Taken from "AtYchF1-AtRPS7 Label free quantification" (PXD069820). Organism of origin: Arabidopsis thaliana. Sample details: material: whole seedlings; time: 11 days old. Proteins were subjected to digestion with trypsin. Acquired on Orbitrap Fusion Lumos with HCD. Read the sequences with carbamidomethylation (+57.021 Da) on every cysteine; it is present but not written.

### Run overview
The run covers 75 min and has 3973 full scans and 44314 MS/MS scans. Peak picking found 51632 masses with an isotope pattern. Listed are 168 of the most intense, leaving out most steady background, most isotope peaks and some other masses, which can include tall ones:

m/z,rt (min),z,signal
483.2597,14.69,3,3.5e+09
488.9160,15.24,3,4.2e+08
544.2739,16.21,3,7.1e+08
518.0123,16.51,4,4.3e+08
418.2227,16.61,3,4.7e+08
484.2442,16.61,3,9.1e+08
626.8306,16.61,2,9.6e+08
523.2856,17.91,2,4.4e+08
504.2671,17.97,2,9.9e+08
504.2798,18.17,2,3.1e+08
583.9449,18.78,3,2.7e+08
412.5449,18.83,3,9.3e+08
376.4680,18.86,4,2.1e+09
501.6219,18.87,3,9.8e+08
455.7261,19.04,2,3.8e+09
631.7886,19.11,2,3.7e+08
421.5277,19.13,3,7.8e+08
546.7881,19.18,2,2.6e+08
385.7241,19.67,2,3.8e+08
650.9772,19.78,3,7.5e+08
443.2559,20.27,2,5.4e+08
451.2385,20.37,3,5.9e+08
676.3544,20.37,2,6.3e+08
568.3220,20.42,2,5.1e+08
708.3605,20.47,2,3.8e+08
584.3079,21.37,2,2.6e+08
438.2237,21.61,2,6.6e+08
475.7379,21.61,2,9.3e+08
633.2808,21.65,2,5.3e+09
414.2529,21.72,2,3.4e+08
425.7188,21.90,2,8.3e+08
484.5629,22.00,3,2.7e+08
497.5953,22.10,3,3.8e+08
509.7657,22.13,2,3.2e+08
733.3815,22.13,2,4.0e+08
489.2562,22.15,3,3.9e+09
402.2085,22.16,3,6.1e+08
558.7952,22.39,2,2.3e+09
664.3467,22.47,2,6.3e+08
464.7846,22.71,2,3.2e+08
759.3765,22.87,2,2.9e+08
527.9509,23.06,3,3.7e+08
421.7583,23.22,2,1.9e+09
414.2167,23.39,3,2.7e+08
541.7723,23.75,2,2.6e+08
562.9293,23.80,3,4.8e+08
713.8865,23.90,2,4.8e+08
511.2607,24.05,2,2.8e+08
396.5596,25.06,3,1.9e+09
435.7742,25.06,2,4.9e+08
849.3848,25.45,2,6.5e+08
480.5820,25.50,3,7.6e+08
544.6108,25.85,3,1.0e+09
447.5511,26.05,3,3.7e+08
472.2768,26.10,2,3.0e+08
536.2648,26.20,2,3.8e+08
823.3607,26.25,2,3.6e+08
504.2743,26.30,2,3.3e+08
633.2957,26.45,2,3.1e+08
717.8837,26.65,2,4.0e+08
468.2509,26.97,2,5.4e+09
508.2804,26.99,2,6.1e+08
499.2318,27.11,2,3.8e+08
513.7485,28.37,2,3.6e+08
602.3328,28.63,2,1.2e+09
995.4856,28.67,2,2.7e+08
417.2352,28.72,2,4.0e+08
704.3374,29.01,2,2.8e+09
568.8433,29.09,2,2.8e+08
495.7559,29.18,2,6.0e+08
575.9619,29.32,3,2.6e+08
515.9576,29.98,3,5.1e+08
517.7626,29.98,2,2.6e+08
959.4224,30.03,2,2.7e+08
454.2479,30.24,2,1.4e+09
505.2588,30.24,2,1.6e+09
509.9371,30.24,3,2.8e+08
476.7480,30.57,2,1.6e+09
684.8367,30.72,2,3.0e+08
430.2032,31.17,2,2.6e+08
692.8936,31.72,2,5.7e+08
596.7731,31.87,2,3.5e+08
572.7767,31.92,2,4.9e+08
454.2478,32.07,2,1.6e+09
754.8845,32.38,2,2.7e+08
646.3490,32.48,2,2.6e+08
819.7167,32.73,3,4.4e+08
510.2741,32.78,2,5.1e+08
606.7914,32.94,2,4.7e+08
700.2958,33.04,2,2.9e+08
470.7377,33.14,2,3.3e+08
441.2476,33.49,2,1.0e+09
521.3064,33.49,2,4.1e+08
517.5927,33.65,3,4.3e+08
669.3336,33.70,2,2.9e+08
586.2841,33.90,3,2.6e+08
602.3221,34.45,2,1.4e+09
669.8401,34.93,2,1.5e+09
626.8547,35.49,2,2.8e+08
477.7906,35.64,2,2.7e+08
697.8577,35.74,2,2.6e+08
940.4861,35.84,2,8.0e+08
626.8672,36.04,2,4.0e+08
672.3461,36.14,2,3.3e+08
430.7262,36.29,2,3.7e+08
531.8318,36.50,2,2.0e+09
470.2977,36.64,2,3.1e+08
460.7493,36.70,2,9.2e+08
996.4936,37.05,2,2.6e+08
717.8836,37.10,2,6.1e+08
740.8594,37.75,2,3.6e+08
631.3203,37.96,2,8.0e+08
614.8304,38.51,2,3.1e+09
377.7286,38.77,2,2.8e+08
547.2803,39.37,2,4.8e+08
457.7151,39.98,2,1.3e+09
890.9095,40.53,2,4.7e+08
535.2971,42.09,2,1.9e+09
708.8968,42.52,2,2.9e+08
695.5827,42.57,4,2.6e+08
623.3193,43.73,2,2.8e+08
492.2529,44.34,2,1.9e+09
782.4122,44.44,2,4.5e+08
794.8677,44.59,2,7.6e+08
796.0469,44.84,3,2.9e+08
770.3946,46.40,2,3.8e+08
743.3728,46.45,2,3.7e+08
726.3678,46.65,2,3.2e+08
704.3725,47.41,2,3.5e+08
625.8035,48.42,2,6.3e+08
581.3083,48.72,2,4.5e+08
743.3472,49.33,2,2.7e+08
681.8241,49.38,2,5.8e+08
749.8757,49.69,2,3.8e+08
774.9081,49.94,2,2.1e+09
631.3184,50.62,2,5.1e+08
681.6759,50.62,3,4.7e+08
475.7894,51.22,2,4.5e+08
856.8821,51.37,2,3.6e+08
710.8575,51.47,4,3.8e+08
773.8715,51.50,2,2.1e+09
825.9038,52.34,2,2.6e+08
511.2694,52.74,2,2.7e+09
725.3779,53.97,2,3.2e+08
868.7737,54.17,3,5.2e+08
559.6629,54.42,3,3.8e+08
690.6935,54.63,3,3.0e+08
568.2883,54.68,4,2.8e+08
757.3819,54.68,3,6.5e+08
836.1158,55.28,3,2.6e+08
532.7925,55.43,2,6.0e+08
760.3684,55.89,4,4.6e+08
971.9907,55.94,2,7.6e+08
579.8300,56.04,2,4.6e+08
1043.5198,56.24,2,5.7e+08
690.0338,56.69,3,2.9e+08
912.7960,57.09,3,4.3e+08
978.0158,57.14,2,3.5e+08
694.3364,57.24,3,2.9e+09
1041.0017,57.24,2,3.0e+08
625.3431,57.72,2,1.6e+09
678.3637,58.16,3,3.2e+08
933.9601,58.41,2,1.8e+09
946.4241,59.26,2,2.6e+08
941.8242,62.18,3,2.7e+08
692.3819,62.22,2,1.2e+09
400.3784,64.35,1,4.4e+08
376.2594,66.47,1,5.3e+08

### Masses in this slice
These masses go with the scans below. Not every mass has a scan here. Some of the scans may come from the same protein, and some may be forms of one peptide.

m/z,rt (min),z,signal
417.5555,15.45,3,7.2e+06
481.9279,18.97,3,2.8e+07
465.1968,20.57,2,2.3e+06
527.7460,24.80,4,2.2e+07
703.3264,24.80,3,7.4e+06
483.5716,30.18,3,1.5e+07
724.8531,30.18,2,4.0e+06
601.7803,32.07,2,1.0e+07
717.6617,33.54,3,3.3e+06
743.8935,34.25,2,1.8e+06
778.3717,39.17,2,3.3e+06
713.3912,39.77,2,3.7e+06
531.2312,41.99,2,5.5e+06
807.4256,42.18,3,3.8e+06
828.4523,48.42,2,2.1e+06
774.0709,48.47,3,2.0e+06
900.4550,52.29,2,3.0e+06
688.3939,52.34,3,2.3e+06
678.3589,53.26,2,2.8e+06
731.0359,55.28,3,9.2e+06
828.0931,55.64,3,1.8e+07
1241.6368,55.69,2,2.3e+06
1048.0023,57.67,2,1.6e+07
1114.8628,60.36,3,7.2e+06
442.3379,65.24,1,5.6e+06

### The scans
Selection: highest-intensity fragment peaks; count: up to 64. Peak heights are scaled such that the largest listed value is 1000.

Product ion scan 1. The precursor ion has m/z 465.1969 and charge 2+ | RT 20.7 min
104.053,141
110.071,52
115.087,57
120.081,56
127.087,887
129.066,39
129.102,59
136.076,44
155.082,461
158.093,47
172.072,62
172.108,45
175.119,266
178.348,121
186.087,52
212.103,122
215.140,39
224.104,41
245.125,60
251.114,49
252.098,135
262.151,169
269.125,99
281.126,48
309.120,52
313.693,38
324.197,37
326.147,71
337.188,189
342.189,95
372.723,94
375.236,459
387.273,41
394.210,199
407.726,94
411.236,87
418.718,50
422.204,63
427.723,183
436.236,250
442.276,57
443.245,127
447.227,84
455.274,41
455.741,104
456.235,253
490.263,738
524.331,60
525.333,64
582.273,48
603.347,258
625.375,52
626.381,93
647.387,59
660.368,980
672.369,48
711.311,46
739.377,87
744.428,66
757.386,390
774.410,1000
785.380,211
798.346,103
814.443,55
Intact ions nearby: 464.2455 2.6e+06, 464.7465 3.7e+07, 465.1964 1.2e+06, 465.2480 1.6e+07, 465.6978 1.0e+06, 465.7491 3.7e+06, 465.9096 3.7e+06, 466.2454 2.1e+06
Best hit: MSEFMER
How sure: likely
Alternative assignments: nothing close
Protein: Chaperone protein ClpC1, chloroplastic (CLPC1, Q9FI56) (or a close relative), if the peptide is right
Identified fragments: 104.05 imm M, 120.08 imm F, 158.09 y1-NH3, 175.12 y1, 582.27 y4, 711.31 y5, 798.35 y6

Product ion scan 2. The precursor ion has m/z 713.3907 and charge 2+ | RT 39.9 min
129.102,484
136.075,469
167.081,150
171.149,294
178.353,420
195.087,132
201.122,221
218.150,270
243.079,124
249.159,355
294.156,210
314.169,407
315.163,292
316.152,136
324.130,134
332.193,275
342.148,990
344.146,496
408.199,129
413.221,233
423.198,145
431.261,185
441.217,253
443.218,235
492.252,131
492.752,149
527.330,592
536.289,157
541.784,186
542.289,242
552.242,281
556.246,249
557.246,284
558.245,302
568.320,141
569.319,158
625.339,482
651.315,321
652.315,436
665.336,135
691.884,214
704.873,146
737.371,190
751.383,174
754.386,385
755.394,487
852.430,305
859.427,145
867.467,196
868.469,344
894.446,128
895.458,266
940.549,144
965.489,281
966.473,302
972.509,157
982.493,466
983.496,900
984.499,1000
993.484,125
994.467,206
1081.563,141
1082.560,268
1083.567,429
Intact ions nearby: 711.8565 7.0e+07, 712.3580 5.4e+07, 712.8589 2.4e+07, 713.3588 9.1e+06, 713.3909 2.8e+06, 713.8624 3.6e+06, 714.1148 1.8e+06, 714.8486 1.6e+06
Best hit: none found

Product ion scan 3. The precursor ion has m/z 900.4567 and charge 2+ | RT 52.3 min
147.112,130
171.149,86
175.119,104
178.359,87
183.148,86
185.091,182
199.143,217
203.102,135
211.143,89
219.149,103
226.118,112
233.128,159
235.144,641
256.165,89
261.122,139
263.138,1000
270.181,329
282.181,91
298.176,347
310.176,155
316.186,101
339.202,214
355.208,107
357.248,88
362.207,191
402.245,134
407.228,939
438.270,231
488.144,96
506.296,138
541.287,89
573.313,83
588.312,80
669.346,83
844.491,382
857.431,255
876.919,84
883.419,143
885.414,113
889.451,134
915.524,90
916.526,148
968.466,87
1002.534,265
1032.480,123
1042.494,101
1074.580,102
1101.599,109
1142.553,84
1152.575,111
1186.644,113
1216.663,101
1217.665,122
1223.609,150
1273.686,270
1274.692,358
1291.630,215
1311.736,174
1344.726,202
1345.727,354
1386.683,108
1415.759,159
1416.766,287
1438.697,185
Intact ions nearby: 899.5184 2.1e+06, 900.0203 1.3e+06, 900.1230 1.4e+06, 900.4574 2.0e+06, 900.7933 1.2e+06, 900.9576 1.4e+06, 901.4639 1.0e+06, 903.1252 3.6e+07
Best hit: VYVFGCTEPQLVPYK
How sure: near certain
Alternative assignments: nothing close
Protein: Protein HEAT INTOLERANT 4 (HIT4, A2RVJ8)
Identified fragments: 147.11 y1, 235.14 a2, 263.14 b2, 310.18 y2, 339.20 internal PQL, 362.21 b3, 407.23 y3, 438.27 internal PQLV, 506.30 y4, 844.49 y7, 1074.58 y9, 1291.63 y11, 1438.70 y12
Looks chimeric with: VVALAAGSNVTLLADQVR/2 at m/z 899.02, with 175.12 y1, 199.14 b2, 270.18 b3, 402.25 y3, 588.31 y5, 915.52 y8

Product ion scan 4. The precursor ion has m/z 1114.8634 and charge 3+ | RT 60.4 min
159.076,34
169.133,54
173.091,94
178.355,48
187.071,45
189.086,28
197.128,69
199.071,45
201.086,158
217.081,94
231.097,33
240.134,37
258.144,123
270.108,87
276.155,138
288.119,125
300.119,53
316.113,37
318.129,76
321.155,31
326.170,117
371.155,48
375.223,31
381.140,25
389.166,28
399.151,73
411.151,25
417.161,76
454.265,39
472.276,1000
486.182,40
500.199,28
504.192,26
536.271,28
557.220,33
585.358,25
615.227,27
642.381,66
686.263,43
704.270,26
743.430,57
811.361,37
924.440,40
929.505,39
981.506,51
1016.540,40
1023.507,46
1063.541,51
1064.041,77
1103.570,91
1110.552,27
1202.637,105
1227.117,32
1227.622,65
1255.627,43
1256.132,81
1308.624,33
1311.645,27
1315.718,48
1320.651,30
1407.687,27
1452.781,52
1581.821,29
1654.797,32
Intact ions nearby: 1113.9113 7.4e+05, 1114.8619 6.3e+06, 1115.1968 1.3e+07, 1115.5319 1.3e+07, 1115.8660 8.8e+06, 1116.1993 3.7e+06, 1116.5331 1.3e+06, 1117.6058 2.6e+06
Best hit: AESETGEEGPMVTESDIQHIVSSWTGIPVEK
How sure: near certain
Alternative assignments: nothing close
Protein: Chaperone protein ClpC1, chloroplastic (CLPC1, Q9FI56)
Identified fragments: 159.08 internal TG, 169.13 internal PV-CO, 173.09 a2, 187.07 internal GE, 189.09 internal ES-CO, 197.13 internal PV, 199.07 internal ES-H2O, 201.09 b2, 217.08 internal ES, 231.10 internal ET, 258.14 y2-H2O, 270.11 b3-H2O, 276.16 y2, 288.12 b3, 300.12 internal SET-H2O, 316.11 internal GEE, 318.13 internal SET, 326.17 internal PVE, 375.22 y3, 389.17 a4, 399.15 b4-H2O, 417.16 b4, 454.27 y4-H2O, 472.28 y4, 500.20 b5-H2O, 557.22 b6-H2O, 585.36 y5, 642.38 y6, 686.26 b7-H2O, 704.27 b7, 743.43 y7, 929.51 y8, 1016.54 y9, 1063.54 y19++, 1064.04 y19++ M+1, 1103.57 y10, 1202.64 y11, 1227.12 y22++, 1227.62 y22++ M+1, 1255.63 y23++, 1256.13 y23++ M+1, 1311.65 y24-NH3++, 1315.72 y12, 1452.78 y13

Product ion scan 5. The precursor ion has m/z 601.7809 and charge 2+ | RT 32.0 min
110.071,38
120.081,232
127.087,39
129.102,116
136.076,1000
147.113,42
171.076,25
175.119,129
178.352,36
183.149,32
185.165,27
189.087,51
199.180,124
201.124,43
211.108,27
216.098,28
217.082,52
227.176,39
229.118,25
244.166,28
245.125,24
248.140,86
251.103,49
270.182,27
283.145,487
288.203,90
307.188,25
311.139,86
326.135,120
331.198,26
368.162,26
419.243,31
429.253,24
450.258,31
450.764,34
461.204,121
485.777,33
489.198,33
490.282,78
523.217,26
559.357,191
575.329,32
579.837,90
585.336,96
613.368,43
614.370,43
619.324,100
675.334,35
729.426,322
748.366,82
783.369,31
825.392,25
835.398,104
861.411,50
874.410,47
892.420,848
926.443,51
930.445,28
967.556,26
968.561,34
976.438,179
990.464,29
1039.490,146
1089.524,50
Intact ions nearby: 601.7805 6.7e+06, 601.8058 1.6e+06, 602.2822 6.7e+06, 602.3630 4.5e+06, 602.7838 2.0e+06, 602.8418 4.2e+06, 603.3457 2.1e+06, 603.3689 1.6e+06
Best hit: YFGSEEAMIR
How sure: near certain
Alternative assignments: nothing close
Protein: Chaperone protein ClpC1, chloroplastic (CLPC1, Q9FI56) (or a close relative)
Identified fragments: 120.08 imm F, 136.08 imm Y, 175.12 y1, 189.09 internal SE-CO, 217.08 internal SE, 283.15 a2, 288.20 y2, 311.14 b2, 368.16 b3, 419.24 y3, 490.28 y4, 619.32 y5, 748.37 y6, 835.40 y7, 874.41 y8-H2O, 892.42 y8, 1039.49 y9

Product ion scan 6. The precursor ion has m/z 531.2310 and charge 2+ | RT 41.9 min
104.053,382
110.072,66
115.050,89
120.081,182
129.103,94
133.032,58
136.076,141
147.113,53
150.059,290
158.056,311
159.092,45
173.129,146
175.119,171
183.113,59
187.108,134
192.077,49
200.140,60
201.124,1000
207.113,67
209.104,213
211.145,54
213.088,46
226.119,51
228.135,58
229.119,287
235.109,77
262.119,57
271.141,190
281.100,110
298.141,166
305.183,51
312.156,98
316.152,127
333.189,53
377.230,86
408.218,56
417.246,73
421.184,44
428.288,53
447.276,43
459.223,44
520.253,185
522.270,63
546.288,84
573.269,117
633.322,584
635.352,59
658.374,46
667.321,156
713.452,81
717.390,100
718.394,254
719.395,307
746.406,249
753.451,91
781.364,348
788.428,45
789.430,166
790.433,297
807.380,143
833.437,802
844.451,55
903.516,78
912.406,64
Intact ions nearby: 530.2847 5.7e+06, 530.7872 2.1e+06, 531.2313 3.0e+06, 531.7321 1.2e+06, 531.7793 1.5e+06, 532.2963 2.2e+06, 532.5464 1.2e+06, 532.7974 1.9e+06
Best hit: AHPDVFNMM
How sure: near certain
Alternative assignments: nothing close
Protein: Chaperone protein ClpC1, chloroplastic (CLPC1, Q9FI56) (or a close relative)
Identified fragments: 104.05 imm M, 110.07 imm H, 120.08 imm F, 150.06 y1, 209.10 b2, 281.10 y2, 312.16 internal PDV, 421.18 b4, 459.22 internal PDVF, 520.25 b5, 573.27 internal PDVFN, 667.32 b6, 781.36 b7, 912.41 b8

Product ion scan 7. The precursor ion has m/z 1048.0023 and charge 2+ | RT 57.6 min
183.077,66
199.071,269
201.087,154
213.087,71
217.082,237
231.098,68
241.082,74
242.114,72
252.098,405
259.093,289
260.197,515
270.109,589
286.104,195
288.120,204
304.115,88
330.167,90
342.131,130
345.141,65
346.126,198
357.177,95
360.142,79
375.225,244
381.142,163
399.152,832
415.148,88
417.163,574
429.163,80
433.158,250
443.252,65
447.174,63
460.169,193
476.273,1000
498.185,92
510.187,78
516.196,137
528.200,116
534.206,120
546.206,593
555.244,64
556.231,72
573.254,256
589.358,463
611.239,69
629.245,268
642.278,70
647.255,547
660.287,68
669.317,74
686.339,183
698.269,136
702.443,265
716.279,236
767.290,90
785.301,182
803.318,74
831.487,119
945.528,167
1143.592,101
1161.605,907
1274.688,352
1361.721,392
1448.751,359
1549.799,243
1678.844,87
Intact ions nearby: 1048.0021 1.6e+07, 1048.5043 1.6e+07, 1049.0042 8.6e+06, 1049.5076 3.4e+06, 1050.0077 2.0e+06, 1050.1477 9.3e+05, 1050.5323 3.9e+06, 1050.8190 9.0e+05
Best hit: [Acetyl]-ASSEETSSIDTNELITDLK
How sure: very likely
Alternative assignments: nothing close
Protein: Protein CURVATURE THYLAKOID 1A, chloroplastic (CURT1A, O04616)
Identified fragments: 183.08 b2-H2O, 199.07 internal SE-H2O, 201.09 b2, 213.09 internal ET-H2O, 217.08 internal SE, 231.10 internal ET, 241.08 internal EE-H2O, 259.09 internal EE, 260.20 y2, 270.11 b3-H2O, 286.10 internal SSE-H2O, 288.12 b3, 304.12 internal SSE, 330.17 internal IDT, 342.13 internal EET-H2O, 345.14 internal TNE, 346.13 internal SEE, 357.18 internal NEL, 360.14 internal EET, 375.23 y3, 399.15 b4-H2O, 417.16 b4, 433.16 internal SSEE, 443.25 internal LITD, 447.17 internal SEET, 460.17 internal DTNE, 476.27 y4, 528.20 b5-H2O, 546.21 b5, 589.36 y5, 629.25 b6-H2O, 647.26 b6, 702.44 y6, 716.28 b7-H2O, 831.49 y7, 945.53 y8, 1143.59 y10-H2O, 1161.61 y10, 1274.69 y11, 1361.72 y12, 1448.75 y13, 1549.80 y14, 1678.84 y15

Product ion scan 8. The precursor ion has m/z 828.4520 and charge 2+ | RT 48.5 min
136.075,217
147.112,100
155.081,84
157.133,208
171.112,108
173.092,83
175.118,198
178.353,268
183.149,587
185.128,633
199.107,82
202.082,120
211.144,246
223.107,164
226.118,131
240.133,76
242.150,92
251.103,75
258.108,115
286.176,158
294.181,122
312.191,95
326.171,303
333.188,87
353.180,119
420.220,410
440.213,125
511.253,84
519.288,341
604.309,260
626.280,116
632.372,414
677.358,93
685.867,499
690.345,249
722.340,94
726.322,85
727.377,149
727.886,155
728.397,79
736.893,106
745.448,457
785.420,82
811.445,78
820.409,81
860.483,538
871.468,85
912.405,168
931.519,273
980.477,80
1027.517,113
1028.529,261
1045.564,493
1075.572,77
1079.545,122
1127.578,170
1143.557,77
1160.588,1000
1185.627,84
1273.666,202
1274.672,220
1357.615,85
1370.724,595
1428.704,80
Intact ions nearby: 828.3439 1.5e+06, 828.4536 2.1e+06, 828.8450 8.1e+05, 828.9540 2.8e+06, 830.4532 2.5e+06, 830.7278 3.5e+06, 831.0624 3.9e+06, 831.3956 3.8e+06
Best hit: IATPIDNADIIVSASR
How sure: near certain
Alternative assignments: nothing close
Protein: Small ribosomal subunit protein RACK1z (RACK1A, O24456)
Identified fragments: 155.08 internal AT-H2O, 157.13 a2, 171.11 internal TP-CO, 173.09 internal AT, 175.12 y1, 183.15 internal PI-CO, 185.13 b2, 199.11 internal TP, 211.14 internal PI, 286.18 b3, 294.18 internal TPI-H2O, 312.19 internal TPI, 326.17 internal PID, 333.19 y3, 420.22 y4, 440.21 internal PIDN, 511.25 internal PIDNA, 519.29 y5, 626.28 internal PIDNAD, 632.37 y6, 677.36 y13-NH3++, 685.87 y13++, 727.38 y14-H2O++, 745.45 y7, 860.48 y8, 931.52 y9, 1028.53 y10-NH3, 1045.56 y10, 1143.56 y11-NH3, 1160.59 y11, 1273.67 y12, 1274.67 y12 M+1, 1370.72 y13

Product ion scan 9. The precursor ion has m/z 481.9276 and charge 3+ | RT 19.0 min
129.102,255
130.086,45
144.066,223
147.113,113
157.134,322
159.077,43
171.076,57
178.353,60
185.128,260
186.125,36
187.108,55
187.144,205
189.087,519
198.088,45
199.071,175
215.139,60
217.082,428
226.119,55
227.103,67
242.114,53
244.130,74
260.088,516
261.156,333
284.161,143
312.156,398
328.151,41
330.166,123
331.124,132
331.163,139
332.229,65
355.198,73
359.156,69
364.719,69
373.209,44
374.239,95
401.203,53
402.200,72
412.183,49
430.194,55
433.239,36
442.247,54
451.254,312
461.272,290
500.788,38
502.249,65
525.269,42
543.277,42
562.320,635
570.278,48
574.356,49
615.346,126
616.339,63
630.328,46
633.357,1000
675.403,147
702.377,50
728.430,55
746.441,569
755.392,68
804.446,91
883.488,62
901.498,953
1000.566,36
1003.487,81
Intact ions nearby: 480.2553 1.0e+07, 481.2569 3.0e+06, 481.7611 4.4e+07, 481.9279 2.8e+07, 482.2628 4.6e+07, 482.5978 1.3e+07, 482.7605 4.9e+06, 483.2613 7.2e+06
Best hit: IASGDVPETIEGKK
How sure: near certain
Alternative assignments: nothing close
Protein: Chaperone protein ClpC1, chloroplastic (CLPC1, Q9FI56)
Identified fragments: 129.10 y1-H2O, 130.09 y1-NH3, 147.11 y1, 157.13 a2, 185.13 b2, 260.09 internal SGD, 312.16 internal DVP, 328.15 internal PET, 331.12 internal ASGD, 332.23 y3, 359.16 internal SGDV, 401.20 internal TIEG, 442.25 y8-H2O++, 451.25 y8++, 461.27 y4, 500.79 y9++, 525.27 b6-H2O, 543.28 b6, 570.28 internal PETIE, 574.36 y5, 630.33 y12++, 675.40 y6, 804.45 y7, 883.49 y8-H2O, 901.50 y8, 1000.57 y9

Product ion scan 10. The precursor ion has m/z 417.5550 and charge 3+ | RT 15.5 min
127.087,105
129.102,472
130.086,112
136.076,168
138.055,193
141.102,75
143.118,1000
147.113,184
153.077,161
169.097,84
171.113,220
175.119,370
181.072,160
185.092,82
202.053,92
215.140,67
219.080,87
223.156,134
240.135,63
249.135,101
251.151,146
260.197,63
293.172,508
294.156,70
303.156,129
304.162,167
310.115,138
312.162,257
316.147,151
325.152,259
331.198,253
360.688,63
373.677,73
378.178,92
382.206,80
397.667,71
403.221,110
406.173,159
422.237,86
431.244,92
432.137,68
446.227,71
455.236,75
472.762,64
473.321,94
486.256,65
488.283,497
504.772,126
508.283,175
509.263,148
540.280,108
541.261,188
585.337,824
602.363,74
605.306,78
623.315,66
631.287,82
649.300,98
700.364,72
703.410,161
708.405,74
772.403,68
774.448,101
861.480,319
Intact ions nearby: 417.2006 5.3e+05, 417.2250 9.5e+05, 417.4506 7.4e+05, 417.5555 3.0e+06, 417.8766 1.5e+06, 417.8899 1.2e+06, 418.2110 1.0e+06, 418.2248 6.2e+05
Best hit: [Carbamyl]-HIEKDPALER
How sure: likely
Alternative assignments: HIEK[Carbamyl]DPALER, long shot
Protein: Chaperone protein ClpC1, chloroplastic (CLPC1, Q9FI56) (or a close relative)
Identified fragments (best match): 153.08 a1, 175.12 y1, 181.07 b1, 293.17 y5++, 294.16 b2, 304.16 y2, 325.15 b5-NH3++, 373.68 b6-NH3++, 486.26 internal IEKD, 488.28 y4, 585.34 y5, 649.30 b5-NH3, 700.36 y6

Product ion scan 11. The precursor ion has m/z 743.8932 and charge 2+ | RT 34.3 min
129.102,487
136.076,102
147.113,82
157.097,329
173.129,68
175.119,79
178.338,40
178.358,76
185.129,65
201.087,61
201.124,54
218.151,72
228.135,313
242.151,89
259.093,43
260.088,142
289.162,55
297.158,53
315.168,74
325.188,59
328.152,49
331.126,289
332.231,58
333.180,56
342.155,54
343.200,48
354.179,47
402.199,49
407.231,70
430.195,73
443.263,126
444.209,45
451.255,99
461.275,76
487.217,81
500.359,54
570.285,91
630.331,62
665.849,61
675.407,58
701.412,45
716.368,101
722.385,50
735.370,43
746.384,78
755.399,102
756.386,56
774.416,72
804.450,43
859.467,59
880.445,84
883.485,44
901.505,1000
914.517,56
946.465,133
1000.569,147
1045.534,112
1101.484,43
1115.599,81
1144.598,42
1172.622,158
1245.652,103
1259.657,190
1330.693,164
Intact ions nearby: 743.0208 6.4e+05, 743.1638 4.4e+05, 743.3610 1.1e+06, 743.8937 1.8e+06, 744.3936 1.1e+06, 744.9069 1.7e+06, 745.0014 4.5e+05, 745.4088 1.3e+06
Compared with scan 9, this peptide measures about 43.01 Da heavier. The peaks in common include scan 9's y3, y4, y6, y7, y8, y8++, y9 and y12++. Moved by the same mass: scan 9's b2 to 228.14.
Best hit: [Carbamyl]-IASGDVPETIEGKK
How sure: very likely
Alternative assignments: nothing close
Protein: Chaperone protein ClpC1, chloroplastic (CLPC1, Q9FI56)
Identified fragments: 129.10 a1, 147.11 y1, 157.10 b1, 228.14 b2, 260.09 internal SGD, 297.16 b3-H2O, 315.17 b3, 328.15 internal PET, 331.13 internal ASGD, 332.23 y3, 354.18 b4-H2O, 443.26 y4-H2O, 451.26 y8++, 461.28 y4, 487.22 b5, 630.33 y12++, 665.85 y13++, 675.41 y6, 804.45 y7, 883.49 y8-H2O, 901.51 y8, 1000.57 y9, 1115.60 y10, 1172.62 y11, 1259.66 y12, 1330.69 y13

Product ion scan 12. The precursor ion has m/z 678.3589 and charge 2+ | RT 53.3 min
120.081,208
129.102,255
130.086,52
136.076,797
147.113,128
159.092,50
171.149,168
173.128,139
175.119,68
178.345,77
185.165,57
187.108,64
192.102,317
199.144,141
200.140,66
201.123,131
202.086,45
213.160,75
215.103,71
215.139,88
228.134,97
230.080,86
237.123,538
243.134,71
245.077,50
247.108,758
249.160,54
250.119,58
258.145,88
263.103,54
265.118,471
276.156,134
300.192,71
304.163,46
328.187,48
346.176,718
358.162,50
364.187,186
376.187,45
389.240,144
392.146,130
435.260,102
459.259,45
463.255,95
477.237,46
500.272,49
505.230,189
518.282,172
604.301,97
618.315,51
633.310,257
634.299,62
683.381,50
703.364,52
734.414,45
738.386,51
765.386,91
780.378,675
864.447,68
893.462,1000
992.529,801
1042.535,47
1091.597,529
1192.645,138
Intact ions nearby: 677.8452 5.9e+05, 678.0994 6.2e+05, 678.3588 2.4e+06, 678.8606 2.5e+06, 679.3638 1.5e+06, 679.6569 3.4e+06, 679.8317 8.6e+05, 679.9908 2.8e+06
Best hit: YTVVLFDEIEK
How sure: near certain
Alternative assignments: nothing close
Protein: Chaperone protein ClpC1, chloroplastic (CLPC1, Q9FI56)
Identified fragments: 120.08 imm F, 129.10 y1-H2O, 130.09 y1-NH3, 136.08 imm Y, 147.11 y1, 171.15 internal VV-CO, 173.13 internal TV-CO, 185.17 internal VL-CO, 199.14 internal VV, 201.12 internal TV, 213.16 internal VL, 215.14 internal EI-CO, 237.12 a2, 243.13 internal EI, 245.08 internal DE, 247.11 b2-H2O, 258.15 y2-H2O, 263.10 internal FD, 265.12 b2, 276.16 y2, 300.19 internal TVV, 346.18 b3-H2O, 358.16 internal DEI, 364.19 b3, 376.19 internal LFD, 389.24 y3, 392.15 internal FDE, 435.26 a4, 463.26 b4, 500.27 y4-H2O, 505.23 internal LFDE, 518.28 y4, 633.31 y5, 780.38 y6, 893.46 y7, 992.53 y8, 1091.60 y9, 1192.65 y10

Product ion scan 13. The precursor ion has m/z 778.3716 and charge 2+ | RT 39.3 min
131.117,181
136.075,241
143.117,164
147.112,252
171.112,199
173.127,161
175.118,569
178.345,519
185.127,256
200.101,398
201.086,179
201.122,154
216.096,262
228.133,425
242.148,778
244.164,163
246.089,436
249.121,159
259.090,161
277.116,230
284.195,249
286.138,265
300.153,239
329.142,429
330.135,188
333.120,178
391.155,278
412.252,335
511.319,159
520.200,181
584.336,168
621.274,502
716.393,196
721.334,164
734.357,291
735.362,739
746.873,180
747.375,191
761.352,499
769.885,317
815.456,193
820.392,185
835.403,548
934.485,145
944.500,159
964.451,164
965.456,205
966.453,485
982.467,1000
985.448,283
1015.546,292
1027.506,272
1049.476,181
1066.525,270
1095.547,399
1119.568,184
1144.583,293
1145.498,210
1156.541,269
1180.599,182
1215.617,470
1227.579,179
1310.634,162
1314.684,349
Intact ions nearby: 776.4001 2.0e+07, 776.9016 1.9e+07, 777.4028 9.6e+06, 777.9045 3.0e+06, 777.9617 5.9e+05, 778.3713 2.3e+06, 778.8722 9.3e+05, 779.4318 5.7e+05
Best hit: MNSQIFTLGCTQR
How sure: near certain
Alternative assignments: nothing close
Protein: Protein HEAT INTOLERANT 4 (HIT4, A2RVJ8)
Identified fragments: 175.12 y1, 246.09 b2, 333.12 b3, 621.27 y5, 721.33 b6, 734.36 y6, 835.40 y7, 964.45 y8-H2O, 965.46 y8-NH3, 982.47 y8, 1095.55 y9, 1310.63 y11

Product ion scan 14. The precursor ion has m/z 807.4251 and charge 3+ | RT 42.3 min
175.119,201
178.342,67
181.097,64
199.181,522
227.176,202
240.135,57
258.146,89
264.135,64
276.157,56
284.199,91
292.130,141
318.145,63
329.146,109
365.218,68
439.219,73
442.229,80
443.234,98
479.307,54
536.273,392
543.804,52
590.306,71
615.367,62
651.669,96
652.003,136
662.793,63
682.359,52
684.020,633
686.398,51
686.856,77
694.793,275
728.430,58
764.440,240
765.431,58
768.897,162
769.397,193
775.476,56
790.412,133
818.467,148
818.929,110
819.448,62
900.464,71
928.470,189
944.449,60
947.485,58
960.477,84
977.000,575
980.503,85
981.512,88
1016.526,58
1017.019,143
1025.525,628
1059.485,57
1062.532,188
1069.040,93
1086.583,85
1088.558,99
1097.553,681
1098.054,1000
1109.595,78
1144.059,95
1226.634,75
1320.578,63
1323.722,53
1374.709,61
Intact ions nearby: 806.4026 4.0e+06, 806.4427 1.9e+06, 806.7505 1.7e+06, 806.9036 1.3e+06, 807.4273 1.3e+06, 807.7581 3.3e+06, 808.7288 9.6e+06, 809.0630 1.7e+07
Best hit: LIGSPPGYVGYTEGGQLTEAVRR
How sure: very likely
Alternative assignments: nothing close
Protein: Chaperone protein ClpC1, chloroplastic (CLPC1, Q9FI56) (or a close relative)
Identified fragments: 175.12 y1, 199.18 a2, 227.18 b2, 240.14 internal IGS-H2O, 258.15 internal IGS, 284.20 b3, 318.15 internal PGY, 543.80 y10++, 768.90 y14++, 769.40 y14++ M+1, 928.47 y17++, 977.00 y18++, 1016.53 y19-H2O++, 1017.02 y19-NH3++, 1025.53 y19++, 1069.04 y20++, 1088.56 y21-H2O++, 1097.55 y21++, 1098.05 y21++ M+1

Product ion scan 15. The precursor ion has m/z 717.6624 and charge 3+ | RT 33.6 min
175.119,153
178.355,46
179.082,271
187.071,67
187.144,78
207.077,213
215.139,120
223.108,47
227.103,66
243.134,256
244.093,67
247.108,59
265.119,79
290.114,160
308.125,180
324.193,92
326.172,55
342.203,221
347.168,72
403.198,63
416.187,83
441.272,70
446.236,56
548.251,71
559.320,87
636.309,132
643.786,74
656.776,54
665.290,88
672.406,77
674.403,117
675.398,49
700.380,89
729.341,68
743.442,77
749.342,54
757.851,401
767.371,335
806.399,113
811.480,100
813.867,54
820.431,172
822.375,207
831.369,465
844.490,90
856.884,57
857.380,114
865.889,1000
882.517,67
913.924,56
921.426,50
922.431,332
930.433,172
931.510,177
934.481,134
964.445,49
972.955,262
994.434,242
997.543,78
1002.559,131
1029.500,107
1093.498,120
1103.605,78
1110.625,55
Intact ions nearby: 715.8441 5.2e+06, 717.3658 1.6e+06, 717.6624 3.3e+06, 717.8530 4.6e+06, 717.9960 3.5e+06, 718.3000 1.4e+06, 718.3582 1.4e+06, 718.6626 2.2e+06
Best hit: [Carbamyl]-YTISEGGEGHRDWVSCVR
How sure: very likely
Alternative assignments: nothing close
Protein: Small ribosomal subunit protein RACK1z (RACK1A, O24456)
Identified fragments: 175.12 y1, 179.08 a1, 187.07 internal EG, 187.14 internal TI-CO, 207.08 b1, 215.14 internal TI, 244.09 internal EGG, 290.11 b2-H2O, 308.13 b2, 403.20 b3-H2O, 636.31 y10++, 729.34 y12++, 749.34 y13-NH3++, 757.85 y13++, 806.40 y6, 813.87 y14-NH3++, 822.38 y14++, 856.88 y15-H2O++, 857.38 y15-NH3++, 865.89 y15++, 913.92 y16-NH3++, 921.43 y7, 922.43 y16++, 964.45 y17-NH3++, 972.96 y17++

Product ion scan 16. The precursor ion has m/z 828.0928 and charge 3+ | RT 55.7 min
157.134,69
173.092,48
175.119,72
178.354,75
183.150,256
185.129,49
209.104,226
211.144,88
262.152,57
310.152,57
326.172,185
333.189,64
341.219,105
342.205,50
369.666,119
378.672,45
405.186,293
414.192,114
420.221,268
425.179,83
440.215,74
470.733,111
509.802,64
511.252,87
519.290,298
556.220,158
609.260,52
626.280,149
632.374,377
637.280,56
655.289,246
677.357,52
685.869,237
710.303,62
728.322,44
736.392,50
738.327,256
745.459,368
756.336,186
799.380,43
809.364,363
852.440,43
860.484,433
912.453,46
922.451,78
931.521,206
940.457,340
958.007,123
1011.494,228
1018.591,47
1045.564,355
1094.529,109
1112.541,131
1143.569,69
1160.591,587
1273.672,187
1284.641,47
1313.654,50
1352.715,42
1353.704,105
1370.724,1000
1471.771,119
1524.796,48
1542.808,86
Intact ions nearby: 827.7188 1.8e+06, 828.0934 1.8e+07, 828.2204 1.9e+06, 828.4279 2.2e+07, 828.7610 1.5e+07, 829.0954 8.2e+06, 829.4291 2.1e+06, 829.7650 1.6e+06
Compared with scan 8, this peptide measures about 826.37 Da heavier. The peaks in common include that scan's y7, y8, y9, y10, y11, y12, y13 and y13++. Shifted by that mass: scan 8's b2 to 1011.49 (b10 here), b3 to 1112.54 (b11 here).
Best hit: AHTDMVTAIATPIDNADIIVSASR
How sure: near certain
Alternative assignments: nothing close
Protein: Small ribosomal subunit protein RACK1z (RACK1A, O24456)
Identified fragments: 157.13 internal AI-CO, 173.09 internal TA, 175.12 y1, 183.15 internal PI-CO, 185.13 internal AI, 209.10 b2, 211.14 internal PI, 262.15 y2, 310.15 b3, 326.17 internal PID, 333.19 y3, 342.21 internal DII, 369.67 b7-H2O++, 378.67 b7++, 405.19 b8-H2O++, 414.19 b8++, 420.22 y4, 425.18 b4, 440.22 internal PIDN, 470.73 b9++, 511.25 internal PIDNA, 519.29 y5, 556.22 b5, 626.28 internal PIDNAD, 632.37 y6, 637.28 b6-H2O, 655.29 b6, 677.36 y13-NH3++, 685.87 y13++, 736.39 y14++, 738.33 b7-H2O, 745.46 y7, 756.34 b7, 809.36 b8-H2O, 860.48 y8, 922.45 b9-H2O, 931.52 y9, 940.46 b9, 1011.49 b10, 1045.56 y10, 1094.53 b11-H2O, 1112.54 b11, 1143.57 y11-NH3, 1160.59 y11, 1273.67 y12, 1352.72 y13-H2O, 1353.70 y13-NH3, 1370.72 y13, 1471.77 y14, 1524.80 y15-H2O, 1542.81 y15

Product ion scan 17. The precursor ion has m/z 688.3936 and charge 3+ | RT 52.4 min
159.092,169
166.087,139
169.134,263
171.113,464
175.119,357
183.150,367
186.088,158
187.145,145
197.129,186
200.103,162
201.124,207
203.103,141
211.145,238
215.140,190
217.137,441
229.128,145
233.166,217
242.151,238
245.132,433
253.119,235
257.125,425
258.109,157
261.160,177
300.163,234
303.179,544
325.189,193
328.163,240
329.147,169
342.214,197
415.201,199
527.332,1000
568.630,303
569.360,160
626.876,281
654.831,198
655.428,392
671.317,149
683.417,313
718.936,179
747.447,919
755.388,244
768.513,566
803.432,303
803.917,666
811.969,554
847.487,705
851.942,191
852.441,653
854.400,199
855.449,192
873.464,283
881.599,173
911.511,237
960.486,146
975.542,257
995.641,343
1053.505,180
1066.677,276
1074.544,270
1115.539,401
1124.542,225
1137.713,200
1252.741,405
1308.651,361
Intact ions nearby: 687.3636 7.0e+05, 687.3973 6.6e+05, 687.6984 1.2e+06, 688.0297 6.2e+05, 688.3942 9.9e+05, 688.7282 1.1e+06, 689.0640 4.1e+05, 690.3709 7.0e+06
Best hit: IGAGAAEGAIDAANILKPALAR
How sure: near certain
Alternative assignments: nothing close
Protein: Chaperone protein ClpC1, chloroplastic (CLPC1, Q9FI56) (or a close relative)
Identified fragments: 171.11 b2, 175.12 y1, 186.09 internal AN, 200.10 internal AGA, 229.13 y2-NH3, 242.15 b3, 257.13 internal AAN, 258.11 internal AEG, 329.15 internal GAAE, 342.21 y3-NH3, 527.33 y5, 569.36 y11++, 626.88 y12++, 655.43 y6, 683.42 y13++, 718.94 y14++, 747.45 y15++, 768.51 y7, 811.97 y16++, 847.49 y17++, 881.60 y8, 911.51 y19++, 975.54 y21++, 995.64 y9, 1066.68 y10, 1137.71 y11, 1252.74 y12

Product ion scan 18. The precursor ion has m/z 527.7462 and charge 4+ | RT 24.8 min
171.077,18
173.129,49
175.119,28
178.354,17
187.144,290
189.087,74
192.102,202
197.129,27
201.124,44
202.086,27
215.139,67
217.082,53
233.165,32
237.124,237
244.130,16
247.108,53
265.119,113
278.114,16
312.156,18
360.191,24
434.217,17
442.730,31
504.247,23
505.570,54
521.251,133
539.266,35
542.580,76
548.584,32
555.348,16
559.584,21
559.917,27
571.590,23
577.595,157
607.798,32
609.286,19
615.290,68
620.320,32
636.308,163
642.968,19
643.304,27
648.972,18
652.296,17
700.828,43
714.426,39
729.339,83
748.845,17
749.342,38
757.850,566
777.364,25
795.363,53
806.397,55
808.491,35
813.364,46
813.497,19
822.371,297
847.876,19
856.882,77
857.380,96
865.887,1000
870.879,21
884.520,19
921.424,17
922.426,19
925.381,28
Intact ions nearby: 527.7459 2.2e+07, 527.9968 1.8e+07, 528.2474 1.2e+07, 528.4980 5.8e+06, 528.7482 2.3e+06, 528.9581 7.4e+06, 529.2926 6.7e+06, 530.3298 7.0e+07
Against scan 15, this peptide measures about 43.01 Da lighter. The peaks in common include scan 15's y6, y7, y10++, y12++, y13++, y14++, y15++ and y16++. Moved by the same mass: scan 15's b2 to 265.12.
Best hit: YTISEGGEGHRDWVSCVR
How sure: near certain
Alternative assignments: nothing close
Protein: Small ribosomal subunit protein RACK1z (RACK1A, O24456)
Identified fragments: 173.13 internal IS-CO, 175.12 y1, 187.14 internal TI-CO, 189.09 internal SE-CO, 197.13 internal TI-H2O, 201.12 internal IS, 215.14 internal TI, 217.08 internal SE, 237.12 a2, 247.11 b2-H2O, 265.12 b2, 360.19 b3-H2O, 434.22 y3, 505.57 y13+++, 521.25 y4, 539.27 y8++, 548.58 y14+++, 577.60 y15+++, 607.80 y9++, 615.29 y16+++, 620.32 y5, 636.31 y10++, 648.97 y17+++, 700.83 y11++, 729.34 y12++, 748.85 y13-H2O++, 749.34 y13-NH3++, 757.85 y13++, 806.40 y6, 813.36 y14-H2O++, 822.37 y14++, 856.88 y15-H2O++, 857.38 y15-NH3++, 865.89 y15++, 921.42 y7, 922.43 y16++

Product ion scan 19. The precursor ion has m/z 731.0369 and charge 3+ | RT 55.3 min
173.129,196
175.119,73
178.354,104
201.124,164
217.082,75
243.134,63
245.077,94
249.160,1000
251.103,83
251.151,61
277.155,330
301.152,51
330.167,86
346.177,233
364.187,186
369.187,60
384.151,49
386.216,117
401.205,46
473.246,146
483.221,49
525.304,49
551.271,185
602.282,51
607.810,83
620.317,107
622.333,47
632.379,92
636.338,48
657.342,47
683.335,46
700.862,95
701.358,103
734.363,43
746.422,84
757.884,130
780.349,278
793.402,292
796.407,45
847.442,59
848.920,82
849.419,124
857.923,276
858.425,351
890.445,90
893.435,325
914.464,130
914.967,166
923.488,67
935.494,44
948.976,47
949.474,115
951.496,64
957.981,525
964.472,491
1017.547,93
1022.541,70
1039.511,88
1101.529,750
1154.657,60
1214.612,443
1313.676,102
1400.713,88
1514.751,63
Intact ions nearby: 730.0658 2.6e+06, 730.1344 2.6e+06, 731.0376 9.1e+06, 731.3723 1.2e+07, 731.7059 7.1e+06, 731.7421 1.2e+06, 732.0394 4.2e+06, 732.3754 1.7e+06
Best hit: LYSLEANSVIHALCFSPNR
How sure: near certain
Alternative assignments: nothing close
Protein: Small ribosomal subunit protein RACK1z (RACK1A, O24456)
Identified fragments: 173.13 internal SL-CO, 175.12 y1, 201.12 internal SL, 243.13 internal LE, 249.16 a2, 251.10 internal YS, 251.15 internal IH, 277.16 b2, 301.15 internal NSV, 330.17 internal SLE, 346.18 b3-H2O, 364.19 b3, 369.19 y3-NH3, 386.22 y3, 401.21 internal SLEA, 473.25 y4, 551.27 y9++, 607.81 y10++, 620.32 y5, 657.34 y11++, 700.86 y12++, 701.36 y12++ M+1, 757.88 y13++, 780.35 y6, 793.40 y14++, 848.92 y15-H2O++, 849.42 y15-H2O++ M+1, 857.92 y15++, 858.43 y15++ M+1, 893.44 y7, 914.46 y16++, 914.97 y16++ M+1, 948.98 y17-H2O++, 949.47 y17-NH3++, 957.98 y17++, 964.47 y8, 1039.51 y18++, 1101.53 y9, 1214.61 y10, 1313.68 y11, 1400.71 y12, 1514.75 y13

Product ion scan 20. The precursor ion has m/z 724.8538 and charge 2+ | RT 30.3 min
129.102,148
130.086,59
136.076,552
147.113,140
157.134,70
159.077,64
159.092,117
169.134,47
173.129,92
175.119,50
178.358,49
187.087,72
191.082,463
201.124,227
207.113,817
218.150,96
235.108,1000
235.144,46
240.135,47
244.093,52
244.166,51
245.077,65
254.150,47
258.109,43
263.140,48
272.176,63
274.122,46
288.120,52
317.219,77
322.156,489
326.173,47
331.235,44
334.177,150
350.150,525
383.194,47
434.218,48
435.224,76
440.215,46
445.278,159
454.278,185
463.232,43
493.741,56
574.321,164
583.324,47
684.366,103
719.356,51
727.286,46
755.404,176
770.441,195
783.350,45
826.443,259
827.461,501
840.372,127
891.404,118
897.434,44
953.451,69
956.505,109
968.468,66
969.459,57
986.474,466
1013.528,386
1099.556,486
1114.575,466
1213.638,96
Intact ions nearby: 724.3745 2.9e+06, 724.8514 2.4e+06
Best hit: YWLCAATEHGIK
How sure: near certain
Alternative assignments: nothing close
Protein: Small ribosomal subunit protein RACK1z (RACK1A, O24456)
Identified fragments: 129.10 y1-H2O, 130.09 y1-NH3, 136.08 imm Y, 147.11 y1, 159.09 imm W, 317.22 y3, 322.16 a2, 334.18 y6-NH3++, 350.15 b2, 454.28 y4, 463.23 b3, 493.74 y9++, 583.32 y5, 684.37 y6, 755.40 y7, 826.44 y8, 968.47 y9-H2O, 986.47 y9, 1099.56 y10

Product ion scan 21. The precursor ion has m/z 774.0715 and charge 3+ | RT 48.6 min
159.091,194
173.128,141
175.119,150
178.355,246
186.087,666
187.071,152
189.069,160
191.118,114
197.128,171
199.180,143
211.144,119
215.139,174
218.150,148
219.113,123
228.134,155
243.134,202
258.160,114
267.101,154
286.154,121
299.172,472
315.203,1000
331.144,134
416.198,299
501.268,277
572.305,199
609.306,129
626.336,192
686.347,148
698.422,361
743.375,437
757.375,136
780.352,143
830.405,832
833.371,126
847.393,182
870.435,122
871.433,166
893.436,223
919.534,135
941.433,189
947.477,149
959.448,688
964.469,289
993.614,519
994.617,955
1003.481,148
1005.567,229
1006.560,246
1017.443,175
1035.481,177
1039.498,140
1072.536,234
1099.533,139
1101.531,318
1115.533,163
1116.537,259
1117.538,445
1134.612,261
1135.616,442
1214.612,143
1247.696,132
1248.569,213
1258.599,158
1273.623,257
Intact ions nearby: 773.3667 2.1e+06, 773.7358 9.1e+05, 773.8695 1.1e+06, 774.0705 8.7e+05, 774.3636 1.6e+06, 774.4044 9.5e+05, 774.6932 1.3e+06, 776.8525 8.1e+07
Best hit: KLYSLEANSVIHALCFSPNR with an M+1 precursor
How sure: likely
Alternative assignments: nothing close
Protein: Small ribosomal subunit protein RACK1z (RACK1A, O24456), if the peptide is right
Identified fragments: 175.12 y1, 780.35 y6, 893.44 y7, 964.47 y8, 1039.50 y18++, 1101.53 y9, 1214.61 y10

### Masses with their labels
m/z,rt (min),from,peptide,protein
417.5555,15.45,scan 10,[Carbamyl]-HIEKDPALER (site uncertain),CLPC1 (or a close relative)
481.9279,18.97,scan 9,IASGDVPETIEGKK,CLPC1
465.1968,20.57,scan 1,MSEFMER (uncertain),"CLPC1 (or a close relative), if the peptide is right"
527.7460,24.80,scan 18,YTISEGGEGHRDWVSCVR,RACK1A
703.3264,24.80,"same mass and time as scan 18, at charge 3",YTISEGGEGHRDWVSCVR,RACK1A
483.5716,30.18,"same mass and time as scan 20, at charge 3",YWLCAATEHGIK,RACK1A
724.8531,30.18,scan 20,YWLCAATEHGIK,RACK1A
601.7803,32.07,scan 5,YFGSEEAMIR,CLPC1 (or a close relative)
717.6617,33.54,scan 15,[Carbamyl]-YTISEGGEGHRDWVSCVR,RACK1A
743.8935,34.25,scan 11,[Carbamyl]-IASGDVPETIEGKK,CLPC1
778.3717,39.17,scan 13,MNSQIFTLGCTQR,HIT4
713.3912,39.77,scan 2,no label,-
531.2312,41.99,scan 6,AHPDVFNMM,CLPC1 (or a close relative)
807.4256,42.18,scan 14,LIGSPPGYVGYTEGGQLTEAVRR,CLPC1 (or a close relative)
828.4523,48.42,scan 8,IATPIDNADIIVSASR,RACK1A
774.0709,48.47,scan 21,KLYSLEANSVIHALCFSPNR with an M+1 precursor (uncertain),"RACK1A, if the peptide is right"
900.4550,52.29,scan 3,VYVFGCTEPQLVPYK,HIT4
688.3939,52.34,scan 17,IGAGAAEGAIDAANILKPALAR,CLPC1 (or a close relative)
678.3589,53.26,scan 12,YTVVLFDEIEK,CLPC1
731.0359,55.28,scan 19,LYSLEANSVIHALCFSPNR,RACK1A
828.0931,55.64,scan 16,AHTDMVTAIATPIDNADIIVSASR,RACK1A
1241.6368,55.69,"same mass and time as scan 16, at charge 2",AHTDMVTAIATPIDNADIIVSASR,RACK1A
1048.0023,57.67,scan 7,[Acetyl]-ASSEETSSIDTNELITDLK,CURT1A
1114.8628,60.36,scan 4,AESETGEEGPMVTESDIQHIVSSWTGIPVEK,CLPC1
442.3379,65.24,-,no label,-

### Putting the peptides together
- Scans 3 and 13: 2 peptides of Protein HEAT INTOLERANT 4 (HIT4, A2RVJ8). These scans cover residues 192-206 and 268-280 of its 434 residues.
- Scans 4, 5, 6, 9, 10, 11, 12, 14 and 17: 8 peptides of Chaperone protein ClpC1, chloroplastic (CLPC1, Q9FI56). These scans cover residues 319-332, 379-400, 417-426, 560-590, 662-671, 686-708 and 711-730 of its 929 residues. 5 of the peptides could also come from a close relative. Scan 1 may belong here too.
- Scans 8, 15, 16, 18, 19 and 20: 5 peptides of Small ribosomal subunit protein RACK1z (RACK1A, O24456). These scans cover residues 13-36, 140-157 and 229-259 of its 327 residues. Scan 21 may belong here too.